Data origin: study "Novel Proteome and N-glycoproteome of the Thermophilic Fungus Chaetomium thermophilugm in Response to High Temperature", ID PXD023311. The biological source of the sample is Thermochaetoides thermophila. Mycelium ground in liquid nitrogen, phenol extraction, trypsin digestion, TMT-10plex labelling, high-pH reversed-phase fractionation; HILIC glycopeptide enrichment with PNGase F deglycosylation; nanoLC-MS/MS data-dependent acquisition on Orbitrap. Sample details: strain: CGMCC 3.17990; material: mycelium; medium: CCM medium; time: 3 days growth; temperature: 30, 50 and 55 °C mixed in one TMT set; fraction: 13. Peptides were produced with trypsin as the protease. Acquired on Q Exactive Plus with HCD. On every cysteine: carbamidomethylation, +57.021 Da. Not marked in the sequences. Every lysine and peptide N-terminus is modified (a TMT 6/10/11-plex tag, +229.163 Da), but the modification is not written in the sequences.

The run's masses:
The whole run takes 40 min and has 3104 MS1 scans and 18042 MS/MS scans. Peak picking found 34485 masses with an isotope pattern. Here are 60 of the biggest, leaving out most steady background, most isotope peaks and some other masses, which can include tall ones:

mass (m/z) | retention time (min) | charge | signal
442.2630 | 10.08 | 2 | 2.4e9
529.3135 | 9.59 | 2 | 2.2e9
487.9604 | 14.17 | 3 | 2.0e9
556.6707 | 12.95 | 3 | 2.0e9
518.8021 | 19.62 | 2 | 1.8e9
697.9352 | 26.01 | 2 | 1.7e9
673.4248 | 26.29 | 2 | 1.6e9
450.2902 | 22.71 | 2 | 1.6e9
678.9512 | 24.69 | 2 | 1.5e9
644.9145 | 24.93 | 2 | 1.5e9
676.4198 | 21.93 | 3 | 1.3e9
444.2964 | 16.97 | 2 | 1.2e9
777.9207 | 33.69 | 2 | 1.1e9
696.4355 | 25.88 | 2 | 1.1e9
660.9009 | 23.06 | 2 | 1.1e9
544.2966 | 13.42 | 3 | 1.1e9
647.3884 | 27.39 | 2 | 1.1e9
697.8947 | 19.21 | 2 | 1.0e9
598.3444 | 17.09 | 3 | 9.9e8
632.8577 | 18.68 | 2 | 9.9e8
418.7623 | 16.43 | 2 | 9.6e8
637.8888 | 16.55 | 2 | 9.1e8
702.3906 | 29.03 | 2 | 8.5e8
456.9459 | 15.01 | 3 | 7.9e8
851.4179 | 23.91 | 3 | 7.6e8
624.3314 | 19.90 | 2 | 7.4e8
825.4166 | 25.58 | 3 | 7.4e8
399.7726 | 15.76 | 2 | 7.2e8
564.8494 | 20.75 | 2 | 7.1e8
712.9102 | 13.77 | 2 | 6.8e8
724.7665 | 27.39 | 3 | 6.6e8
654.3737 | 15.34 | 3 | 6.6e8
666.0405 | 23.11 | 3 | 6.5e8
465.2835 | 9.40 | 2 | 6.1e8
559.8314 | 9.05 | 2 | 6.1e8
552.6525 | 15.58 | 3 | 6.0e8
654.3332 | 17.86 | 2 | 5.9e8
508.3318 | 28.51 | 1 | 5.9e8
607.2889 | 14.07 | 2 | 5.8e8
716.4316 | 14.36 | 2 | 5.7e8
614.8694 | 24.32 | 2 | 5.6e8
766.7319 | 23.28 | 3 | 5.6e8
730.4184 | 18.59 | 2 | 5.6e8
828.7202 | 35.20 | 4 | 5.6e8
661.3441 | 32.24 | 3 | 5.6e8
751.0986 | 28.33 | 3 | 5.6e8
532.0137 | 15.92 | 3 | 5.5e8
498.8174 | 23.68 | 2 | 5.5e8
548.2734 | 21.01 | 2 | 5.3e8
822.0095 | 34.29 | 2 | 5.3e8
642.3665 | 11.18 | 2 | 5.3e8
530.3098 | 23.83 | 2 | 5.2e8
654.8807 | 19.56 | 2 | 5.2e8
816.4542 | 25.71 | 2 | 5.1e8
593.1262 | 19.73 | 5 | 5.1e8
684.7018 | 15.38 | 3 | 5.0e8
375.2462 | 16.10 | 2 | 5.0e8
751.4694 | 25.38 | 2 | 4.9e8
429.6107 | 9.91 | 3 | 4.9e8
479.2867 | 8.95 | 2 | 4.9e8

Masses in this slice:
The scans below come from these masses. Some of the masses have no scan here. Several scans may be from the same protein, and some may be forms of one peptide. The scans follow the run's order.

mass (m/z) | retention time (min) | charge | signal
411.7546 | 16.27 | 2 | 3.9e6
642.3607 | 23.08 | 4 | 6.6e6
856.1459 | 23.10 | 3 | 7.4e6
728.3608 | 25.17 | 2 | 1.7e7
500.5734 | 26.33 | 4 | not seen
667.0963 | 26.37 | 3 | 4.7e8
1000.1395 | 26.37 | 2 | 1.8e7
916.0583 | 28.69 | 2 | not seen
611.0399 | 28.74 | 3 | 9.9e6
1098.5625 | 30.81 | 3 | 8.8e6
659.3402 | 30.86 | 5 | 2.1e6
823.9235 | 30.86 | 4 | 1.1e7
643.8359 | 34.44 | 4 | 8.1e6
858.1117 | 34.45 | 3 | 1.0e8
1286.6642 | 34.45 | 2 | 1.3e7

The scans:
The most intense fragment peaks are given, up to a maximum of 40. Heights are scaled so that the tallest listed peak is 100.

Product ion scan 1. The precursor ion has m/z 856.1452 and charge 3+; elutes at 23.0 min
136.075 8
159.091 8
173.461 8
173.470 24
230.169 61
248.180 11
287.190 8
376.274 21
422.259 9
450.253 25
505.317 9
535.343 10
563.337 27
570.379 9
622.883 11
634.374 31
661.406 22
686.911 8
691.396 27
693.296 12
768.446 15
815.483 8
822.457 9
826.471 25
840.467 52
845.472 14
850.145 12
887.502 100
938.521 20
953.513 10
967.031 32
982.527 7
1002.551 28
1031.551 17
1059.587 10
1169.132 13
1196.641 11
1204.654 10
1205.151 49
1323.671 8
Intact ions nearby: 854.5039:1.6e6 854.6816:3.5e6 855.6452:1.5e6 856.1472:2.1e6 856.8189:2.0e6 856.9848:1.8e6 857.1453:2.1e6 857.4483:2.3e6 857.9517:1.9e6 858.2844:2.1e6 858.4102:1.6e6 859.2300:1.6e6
Peak identities: 887.502 y6+, 230.169 intact tag, 840.467 b11++, 967.031 y13++, 634.374 b4+, 1002.551 y14++, 691.396 b5+, 563.337 b3+, 450.253 b2+, 661.406 y4+, 376.274 y1+, 938.521 y12++, 1031.551 b8+, 768.446 y9++, 845.472 b7+, 850.145 prec-H2O+++, 622.883 y7++, 953.513 b13++, 535.343 a3+, 422.259 a2+, 505.317 y2+, 287.190 b1+, 159.091 imm. W, 136.075 imm. Y, 686.911 y8++
Leading candidate: GYIAGPGWYQKPEGVEK
ID confidence: confident
Protein: Homoaconitase, mitochondrial (CTHT_0069590, G0SHD0, Chaetomium thermophilum)

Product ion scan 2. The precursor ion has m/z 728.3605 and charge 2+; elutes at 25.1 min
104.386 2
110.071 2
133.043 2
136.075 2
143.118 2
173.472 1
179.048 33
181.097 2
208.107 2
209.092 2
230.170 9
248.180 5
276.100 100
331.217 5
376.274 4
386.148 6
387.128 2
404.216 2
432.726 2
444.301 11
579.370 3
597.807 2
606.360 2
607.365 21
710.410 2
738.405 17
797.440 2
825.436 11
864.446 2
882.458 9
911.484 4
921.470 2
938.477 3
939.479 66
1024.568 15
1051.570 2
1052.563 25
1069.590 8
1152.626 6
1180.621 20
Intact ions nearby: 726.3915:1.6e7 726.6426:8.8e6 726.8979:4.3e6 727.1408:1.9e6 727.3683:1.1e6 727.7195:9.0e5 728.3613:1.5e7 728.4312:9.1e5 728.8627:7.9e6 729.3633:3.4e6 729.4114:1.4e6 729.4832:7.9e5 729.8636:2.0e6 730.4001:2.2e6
Peak identities: 276.100 y2+, 939.479 b7+, 179.048 y1+, 1052.563 b8+, 607.365 b3+, 1180.621 b9+, 738.405 b4+, 1024.568 a8+, 444.301 b2+, 825.436 b5+, 882.458 b6+, 230.170 intact tag, 1152.626 a9+, 386.148 y3-H2O+, 331.217 b1+, 911.484 a7+, 579.370 a3+, 136.075 imm. Y, 133.043 imm. C(cam), 710.410 a4+, 921.470 b7-H2O+, 864.446 b6-H2O+, 387.128 y3-NH3+, 797.440 a5+
Leading candidate: TLYMSGGIQPC
ID confidence: confident
Protein: Pyruvate dehydrogenase E1 component subunit beta, mitochondrial (CTHT_0006350, G0RYE0, Chaetomium thermophilum)

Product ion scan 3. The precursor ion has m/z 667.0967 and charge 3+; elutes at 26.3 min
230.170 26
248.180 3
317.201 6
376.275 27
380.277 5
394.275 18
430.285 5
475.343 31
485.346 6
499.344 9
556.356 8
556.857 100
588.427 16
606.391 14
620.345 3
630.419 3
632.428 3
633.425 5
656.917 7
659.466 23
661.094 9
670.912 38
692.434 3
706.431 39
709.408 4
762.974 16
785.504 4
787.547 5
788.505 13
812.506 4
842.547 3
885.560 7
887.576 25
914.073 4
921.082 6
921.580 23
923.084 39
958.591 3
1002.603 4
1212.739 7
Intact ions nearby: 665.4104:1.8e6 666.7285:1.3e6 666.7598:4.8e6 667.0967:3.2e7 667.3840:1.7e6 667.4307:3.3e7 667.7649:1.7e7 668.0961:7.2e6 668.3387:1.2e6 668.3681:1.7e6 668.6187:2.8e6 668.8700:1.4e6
Peak identities: 556.857 b6++, 706.431 b9++, 670.912 b8++, 475.343 y2+, 376.275 y1+, 230.170 intact tag, 887.576 y6+, 659.466 y4+, 394.275 b3++, 588.427 y3+, 762.974 b10++, 606.391 b7++, 788.505 y5+, 661.094 prec-H2O+++, 499.344 b5++, 1212.739 y9+, 317.201 b1+, 430.285 b2+, 787.547 b3+, 785.504 y10++, 812.506 b11++, 1002.603 y7+
Leading candidate: SIKPLDVEAIVK
ID confidence: confident
Protein: Pyruvate dehydrogenase E1 component subunit beta, mitochondrial (CTHT_0006350, G0RYE0, Chaetomium thermophilum)

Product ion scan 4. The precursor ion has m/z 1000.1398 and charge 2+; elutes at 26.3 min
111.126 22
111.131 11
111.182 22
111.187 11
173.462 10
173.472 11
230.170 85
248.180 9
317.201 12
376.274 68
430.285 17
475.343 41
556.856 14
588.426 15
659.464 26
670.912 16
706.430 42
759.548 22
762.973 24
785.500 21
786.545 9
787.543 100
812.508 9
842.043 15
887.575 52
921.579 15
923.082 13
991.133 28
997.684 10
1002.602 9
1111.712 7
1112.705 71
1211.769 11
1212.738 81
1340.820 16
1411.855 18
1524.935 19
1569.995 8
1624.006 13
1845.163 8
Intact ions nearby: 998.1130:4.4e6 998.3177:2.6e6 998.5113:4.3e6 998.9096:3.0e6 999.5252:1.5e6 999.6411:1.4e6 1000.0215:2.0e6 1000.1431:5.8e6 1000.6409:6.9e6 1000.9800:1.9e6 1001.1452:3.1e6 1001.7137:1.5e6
The same neutral mass as scan 3, in a different charge state and at about the same time. Recurring here: that scan's y1+, y2+, y3+, y4+, y6+, y7+, y9+ and y10++.
Peak identities: 787.543 b3+, 230.170 intact tag, 1212.738 y9+, 1112.705 b6+, 376.274 y1+, 887.575 y6+, 706.430 b9++, 475.343 y2+, 991.133 prec-H2O++, 659.464 y4+, 762.973 b10++, 759.548 a3+, 785.500 y10++, 1524.935 b10+, 1411.855 b9+, 430.285 b2+, 1340.820 b8+, 670.912 b8++, 588.426 y3+, 842.043 y11++, 556.856 b6++, 1624.006 b11+, 317.201 b1+, 1211.769 b7+, 997.684 b5+, 1002.602 y7+, 812.508 b11++, 1569.995 y10+
Leading candidate: SIKPLDVEAIVK
ID confidence: confident
Protein: Pyruvate dehydrogenase E1 component subunit beta, mitochondrial (CTHT_0006350, G0RYE0, Chaetomium thermophilum)

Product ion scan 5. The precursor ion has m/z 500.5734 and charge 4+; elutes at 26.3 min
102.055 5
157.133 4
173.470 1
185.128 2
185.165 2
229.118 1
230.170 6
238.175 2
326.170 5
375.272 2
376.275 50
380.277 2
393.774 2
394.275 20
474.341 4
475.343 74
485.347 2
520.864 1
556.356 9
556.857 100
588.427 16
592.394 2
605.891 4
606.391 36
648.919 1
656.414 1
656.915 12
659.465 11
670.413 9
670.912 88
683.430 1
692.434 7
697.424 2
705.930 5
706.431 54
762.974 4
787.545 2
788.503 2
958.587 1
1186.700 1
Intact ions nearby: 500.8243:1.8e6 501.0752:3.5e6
The same neutral mass as scan 4, in a different charge state and at about the same time. Recurring here: scan 4's b6++, b8++, b9++, b10++, y1+, y2+, y3+ and y4+.
Peak identities: 556.857 b6++, 670.912 b8++, 475.343 y2+, 706.431 b9++, 376.275 y1+, 606.391 b7++, 394.275 b3++, 588.427 y3+, 659.465 y4+, 230.170 intact tag, 326.170 internal PLD, 102.055 imm. E, 157.133 internal AI-CO, 762.974 b10++, 238.175 y2++, 788.503 y5+, 185.128 internal AI, 697.424 b9-H2O++, 787.545 b3+, 683.430 internal KPLD, 229.118 internal LD
Leading candidate: SIKPLDVEAIVK
ID confidence: confident
Protein: Pyruvate dehydrogenase E1 component subunit beta, mitochondrial (CTHT_0006350, G0RYE0, Chaetomium thermophilum)

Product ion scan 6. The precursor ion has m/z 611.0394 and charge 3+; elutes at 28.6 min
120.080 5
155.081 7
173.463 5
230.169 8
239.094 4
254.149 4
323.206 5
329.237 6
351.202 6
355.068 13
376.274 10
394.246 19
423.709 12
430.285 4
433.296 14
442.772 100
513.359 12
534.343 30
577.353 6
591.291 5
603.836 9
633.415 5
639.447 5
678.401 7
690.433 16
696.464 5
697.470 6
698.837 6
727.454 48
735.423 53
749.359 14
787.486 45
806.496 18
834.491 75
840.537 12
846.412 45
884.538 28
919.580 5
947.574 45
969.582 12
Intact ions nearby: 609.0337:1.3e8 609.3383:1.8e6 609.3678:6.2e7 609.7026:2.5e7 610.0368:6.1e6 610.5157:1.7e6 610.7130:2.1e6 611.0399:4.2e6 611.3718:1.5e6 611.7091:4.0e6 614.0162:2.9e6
Peak identities: 442.772 y7++, 834.491 b6+, 735.423 b5+, 947.574 b7+, 787.486 y6+, 534.343 y3+, 884.538 y7+, 394.246 y6++, 806.496 a6+, 690.433 y5+, 433.296 y2+, 376.274 y1+, 230.169 intact tag, 155.081 internal PG, 678.401 b4+, 351.202 internal PPGV, 329.237 b1+, 577.353 b3+, 120.080 imm. F, 633.415 y4+, 919.580 a7+, 254.149 internal PGV, 430.285 b2+
Leading candidate: VTFTGVLPPGVTGK
ID confidence: confident
Protein: Homoaconitase, mitochondrial (CTHT_0069590, G0SHD0, Chaetomium thermophilum)

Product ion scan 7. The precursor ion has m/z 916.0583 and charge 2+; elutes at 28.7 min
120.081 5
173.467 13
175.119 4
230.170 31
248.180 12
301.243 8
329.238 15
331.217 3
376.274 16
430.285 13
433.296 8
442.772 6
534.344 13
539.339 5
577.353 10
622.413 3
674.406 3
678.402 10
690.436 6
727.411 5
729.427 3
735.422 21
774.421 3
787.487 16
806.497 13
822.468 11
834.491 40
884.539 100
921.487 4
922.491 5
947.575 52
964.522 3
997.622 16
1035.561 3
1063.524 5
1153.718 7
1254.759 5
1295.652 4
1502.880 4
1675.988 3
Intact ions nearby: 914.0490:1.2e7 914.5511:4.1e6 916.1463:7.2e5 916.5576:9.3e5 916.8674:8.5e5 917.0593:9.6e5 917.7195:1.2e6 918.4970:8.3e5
Same neutral mass as scan 6, at another charge and at about the same time. Shared peaks include scan 6's b7+, y1+, y2+, y3+, y5+, y6+, y7+ and y7++.
Peak identities: 884.539 y7+, 947.575 b7+, 834.491 b6+, 230.170 intact tag, 735.422 b5+, 997.622 y8+, 376.274 y1+, 787.487 y6+, 329.238 b1+, 430.285 b2+, 806.497 a6+, 534.344 y3+, 678.402 b4+, 577.353 b3+, 301.243 a1+, 433.296 y2+, 1153.718 y10+, 442.772 y7++, 690.436 y5+, 120.081 imm. F, 1254.759 y11+, 1502.880 y13+
Leading candidate: VTFTGVLPPGVTGK
ID confidence: confident
Protein: Homoaconitase, mitochondrial (CTHT_0069590, G0SHD0, Chaetomium thermophilum)

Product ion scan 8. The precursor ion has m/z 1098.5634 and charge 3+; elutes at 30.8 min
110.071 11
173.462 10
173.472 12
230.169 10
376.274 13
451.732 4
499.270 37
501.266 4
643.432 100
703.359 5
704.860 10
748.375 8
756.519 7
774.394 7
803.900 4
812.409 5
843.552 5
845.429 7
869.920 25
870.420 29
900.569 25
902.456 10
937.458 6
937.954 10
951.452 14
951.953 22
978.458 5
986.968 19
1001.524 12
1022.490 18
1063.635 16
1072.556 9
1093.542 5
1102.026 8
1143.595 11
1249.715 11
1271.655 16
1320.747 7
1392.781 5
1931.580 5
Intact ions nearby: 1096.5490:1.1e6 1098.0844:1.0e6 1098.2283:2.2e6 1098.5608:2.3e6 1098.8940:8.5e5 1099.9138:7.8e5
Peak identities: 643.432 y4+, 499.270 b3+, 870.420 b16++ 13C, 900.569 y7+, 869.920 b16++, 951.953 b17++ 13C, 986.968 b18++, 1022.490 b19++, 1271.655 b12+, 1063.635 y8+, 951.452 b17++, 376.274 y1+, 1001.524 b9+, 1249.715 y9+, 110.071 imm. H, 1143.595 b11+, 230.169 intact tag, 704.860 b13++, 902.456 b8+, 1072.556 b10+, 748.375 b14++, 845.429 b7+, 756.519 y5+, 1320.747 y10+, 774.394 b6+, 703.359 b5+, 812.409 b15++, 843.552 y6+, 978.458 b18-NH3++, 803.900 b15-NH3++
Leading candidate: GPN[Deamidated]GFAAGVAAQHSQDYAAWYGSIPGLK via the M+1 peak
ID confidence: probable
Protein: Pyruvate dehydrogenase E1 component subunit beta, mitochondrial (CTHT_0006350, G0RYE0, Chaetomium thermophilum)

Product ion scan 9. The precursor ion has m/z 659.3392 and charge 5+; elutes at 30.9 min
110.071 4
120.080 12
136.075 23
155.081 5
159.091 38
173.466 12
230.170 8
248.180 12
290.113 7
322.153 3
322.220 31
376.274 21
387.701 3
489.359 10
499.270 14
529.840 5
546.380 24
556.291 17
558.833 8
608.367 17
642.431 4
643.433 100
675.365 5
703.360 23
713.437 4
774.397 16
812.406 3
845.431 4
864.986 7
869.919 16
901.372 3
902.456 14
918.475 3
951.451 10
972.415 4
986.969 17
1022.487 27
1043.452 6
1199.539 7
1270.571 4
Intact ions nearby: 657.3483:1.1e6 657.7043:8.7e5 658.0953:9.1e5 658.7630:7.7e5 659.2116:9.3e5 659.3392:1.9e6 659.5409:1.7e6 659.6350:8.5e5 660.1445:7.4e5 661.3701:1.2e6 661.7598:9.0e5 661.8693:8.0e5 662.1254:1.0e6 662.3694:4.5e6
Peak identities: 643.433 y4+, 159.091 imm. W, 322.220 y4++, 1022.487 b19++, 546.380 y3+, 136.075 imm. Y, 703.360 b5+, 376.274 y1+, 556.291 b4+, 986.969 b18++, 774.397 b6+, 869.919 b16++, 902.456 b8+, 499.270 b3+, 120.080 imm. F, 951.451 b17++, 489.359 y2+, 230.170 intact tag, 675.365 a5+, 155.081 internal PG, 845.431 b7+, 110.071 imm. H, 812.406 b15++
Leading candidate: GPN[Deamidated]GFAAGVAAQHSQDYAAWYGSIPGLK
ID confidence: probable
Protein: Pyruvate dehydrogenase E1 component subunit beta, mitochondrial (CTHT_0006350, G0RYE0, Chaetomium thermophilum)

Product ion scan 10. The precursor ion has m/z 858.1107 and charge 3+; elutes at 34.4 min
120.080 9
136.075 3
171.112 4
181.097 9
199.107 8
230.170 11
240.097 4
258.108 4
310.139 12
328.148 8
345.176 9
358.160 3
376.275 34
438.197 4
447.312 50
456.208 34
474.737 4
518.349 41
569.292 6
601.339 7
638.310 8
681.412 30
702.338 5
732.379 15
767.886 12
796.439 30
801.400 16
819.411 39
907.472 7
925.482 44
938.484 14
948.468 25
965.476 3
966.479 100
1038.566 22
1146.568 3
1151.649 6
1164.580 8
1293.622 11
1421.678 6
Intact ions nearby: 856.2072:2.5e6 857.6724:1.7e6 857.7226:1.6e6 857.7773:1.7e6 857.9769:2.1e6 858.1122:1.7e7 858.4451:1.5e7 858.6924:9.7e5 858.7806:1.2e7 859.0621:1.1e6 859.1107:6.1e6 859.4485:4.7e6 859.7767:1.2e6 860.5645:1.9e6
Peak identities: 966.479 b6+, 447.312 y2+, 925.482 y6+, 518.349 y3+, 819.411 b5+, 456.208 internal PTEQ, 376.275 y1+, 796.439 y5+, 681.412 y4+, 948.468 b6-H2O+, 1038.566 y7+, 801.400 b5-H2O+, 732.379 b4+, 938.484 a6+, 310.139 internal PTE-H2O, 1293.622 b9+, 230.170 intact tag, 120.080 imm. F, 181.097 internal PT-H2O, 1164.580 b8+, 199.107 internal PT, 328.148 internal PTE, 907.472 y6-H2O+, 601.339 b3+, 1421.678 b10+, 569.292 internal PTEQL, 1151.649 y8+, 240.097 internal EQ-H2O, 258.108 internal EQ, 171.112 internal PT-CO, 358.160 internal IED, 1146.568 b8-H2O+, 136.075 imm. Y
Leading candidate: LEEMSFPTEQLIEDYAAK
ID confidence: confident
Protein: Pyruvate dehydrogenase E1 component subunit beta, mitochondrial (CTHT_0006350, G0RYE0, Chaetomium thermophilum)

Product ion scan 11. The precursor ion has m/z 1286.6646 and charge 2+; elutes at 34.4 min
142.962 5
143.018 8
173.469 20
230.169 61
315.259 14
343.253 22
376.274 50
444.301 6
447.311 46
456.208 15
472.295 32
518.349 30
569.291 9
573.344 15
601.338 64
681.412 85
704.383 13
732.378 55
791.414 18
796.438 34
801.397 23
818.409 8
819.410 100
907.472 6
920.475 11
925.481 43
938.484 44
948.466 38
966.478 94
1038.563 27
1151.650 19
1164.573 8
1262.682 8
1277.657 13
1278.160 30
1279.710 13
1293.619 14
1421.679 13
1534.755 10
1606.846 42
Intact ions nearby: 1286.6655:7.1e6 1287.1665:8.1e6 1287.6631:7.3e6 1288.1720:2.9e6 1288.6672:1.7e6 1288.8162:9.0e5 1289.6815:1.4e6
The same neutral mass as scan 10, at another charge and at about the same time. The peaks in common include that scan's y1+, y2+, y3+, y4+, y5+, y6+, y7+ and y8+.
Peak identities: 819.410 b5+, 966.478 b6+, 681.412 y4+, 601.338 b3+, 230.169 intact tag, 732.378 b4+, 376.274 y1+, 447.311 y2+, 938.484 a6+, 925.481 y6+, 1606.846 y12+, 948.466 b6-H2O+, 796.438 y5+, 472.295 b2+, 518.349 y3+, 1278.160 prec-NH3++, 1038.563 y7+, 801.397 b5-H2O+, 343.253 b1+, 1151.650 y8+, 791.414 a5+, 456.208 internal PTEQ, 573.344 a3+, 315.259 a1+, 1293.619 b9+, 1277.657 prec-H2O++, 704.383 a4+, 1421.679 b10+, 1279.710 y9+, 1534.755 b11+, 569.291 internal PTEQL, 1164.573 b8+, 1262.682 y9-NH3+, 907.472 y6-H2O+, 444.301 a2+
Leading candidate: LEEMSFPTEQLIEDYAAK
ID confidence: confident
Protein: Pyruvate dehydrogenase E1 component subunit beta, mitochondrial (CTHT_0006350, G0RYE0, Chaetomium thermophilum)

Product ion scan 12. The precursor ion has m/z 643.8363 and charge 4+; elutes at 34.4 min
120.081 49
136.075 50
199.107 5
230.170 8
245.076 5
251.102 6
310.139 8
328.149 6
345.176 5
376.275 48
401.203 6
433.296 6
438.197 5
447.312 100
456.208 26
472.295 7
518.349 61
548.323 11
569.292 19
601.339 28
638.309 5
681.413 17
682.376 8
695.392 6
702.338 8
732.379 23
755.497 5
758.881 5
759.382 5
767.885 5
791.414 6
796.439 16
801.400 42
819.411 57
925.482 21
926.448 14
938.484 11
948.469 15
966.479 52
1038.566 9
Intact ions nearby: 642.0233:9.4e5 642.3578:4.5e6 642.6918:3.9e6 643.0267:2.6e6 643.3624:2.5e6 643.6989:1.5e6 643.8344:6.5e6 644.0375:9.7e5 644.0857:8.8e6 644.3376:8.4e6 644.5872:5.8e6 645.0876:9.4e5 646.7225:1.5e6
The same neutral mass as scan 11, at another charge and at about the same time. The peaks in common include scan 11's b6+, y1+, y2+, y3+, y4+, y5+, y6+ and y7+.
Peak identities: 447.312 y2+, 518.349 y3+, 819.411 b5+, 966.479 b6+, 136.075 imm. Y, 120.081 imm. F, 376.275 y1+, 801.400 b5-H2O+, 601.339 b3+, 456.208 internal PTEQ, 732.379 b4+, 925.482 y6+, 569.292 internal PTEQL, 681.413 y4+, 796.439 y5+, 948.469 b6-H2O+, 938.484 a6+, 1038.566 y7+, 682.376 internal PTEQLI, 310.139 internal PTE-H2O, 230.170 intact tag, 472.295 b2+, 328.149 internal PTE, 791.414 a5+, 245.076 internal ED, 199.107 internal PT
Leading candidate: LEEMSFPTEQLIEDYAAK
ID confidence: confident
Protein: Pyruvate dehydrogenase E1 component subunit beta, mitochondrial (CTHT_0006350, G0RYE0, Chaetomium thermophilum)

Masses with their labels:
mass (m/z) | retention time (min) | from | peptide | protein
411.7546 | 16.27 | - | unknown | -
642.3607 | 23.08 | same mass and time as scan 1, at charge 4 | GYIAGPGWYQKPEGVEK | Homoaconitase, mitochondrial (G0SHD0)
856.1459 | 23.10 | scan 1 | GYIAGPGWYQKPEGVEK | Homoaconitase, mitochondrial (G0SHD0)
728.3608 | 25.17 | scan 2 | TLYMSGGIQPC | CTHT_0006350
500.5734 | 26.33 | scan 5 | SIKPLDVEAIVK | CTHT_0006350
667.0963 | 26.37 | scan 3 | SIKPLDVEAIVK | CTHT_0006350
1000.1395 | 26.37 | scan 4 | SIKPLDVEAIVK | CTHT_0006350
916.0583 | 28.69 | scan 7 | VTFTGVLPPGVTGK | Homoaconitase, mitochondrial (G0SHD0)
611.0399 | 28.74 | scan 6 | VTFTGVLPPGVTGK | Homoaconitase, mitochondrial (G0SHD0)
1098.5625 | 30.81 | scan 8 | GPN[Deamidated]GFAAGVAAQHSQDYAAWYGSIPGLK via the M+1 peak | CTHT_0006350
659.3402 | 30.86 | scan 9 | GPN[Deamidated]GFAAGVAAQHSQDYAAWYGSIPGLK | CTHT_0006350
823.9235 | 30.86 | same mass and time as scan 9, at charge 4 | GPN[Deamidated]GFAAGVAAQHSQDYAAWYGSIPGLK | CTHT_0006350
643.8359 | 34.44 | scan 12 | LEEMSFPTEQLIEDYAAK | CTHT_0006350
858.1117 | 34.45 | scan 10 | LEEMSFPTEQLIEDYAAK | CTHT_0006350
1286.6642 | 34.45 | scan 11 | LEEMSFPTEQLIEDYAAK | CTHT_0006350

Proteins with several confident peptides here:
- Scans 1, 6 and 7: 2 peptides of Homoaconitase, mitochondrial (CTHT_0069590, G0SHD0, Chaetomium thermophilum). These scans cover residues 242-255 and 523-539 of its 791 residues.
- Scans 2, 3, 4, 5, 8, 9, 10, 11 and 12: 4 peptides of Pyruvate dehydrogenase E1 component subunit beta, mitochondrial (CTHT_0006350, G0RYE0, Chaetomium thermophilum). These scans cover residues 153-163, 169-196, 294-305 and 361-378 of its 382 residues.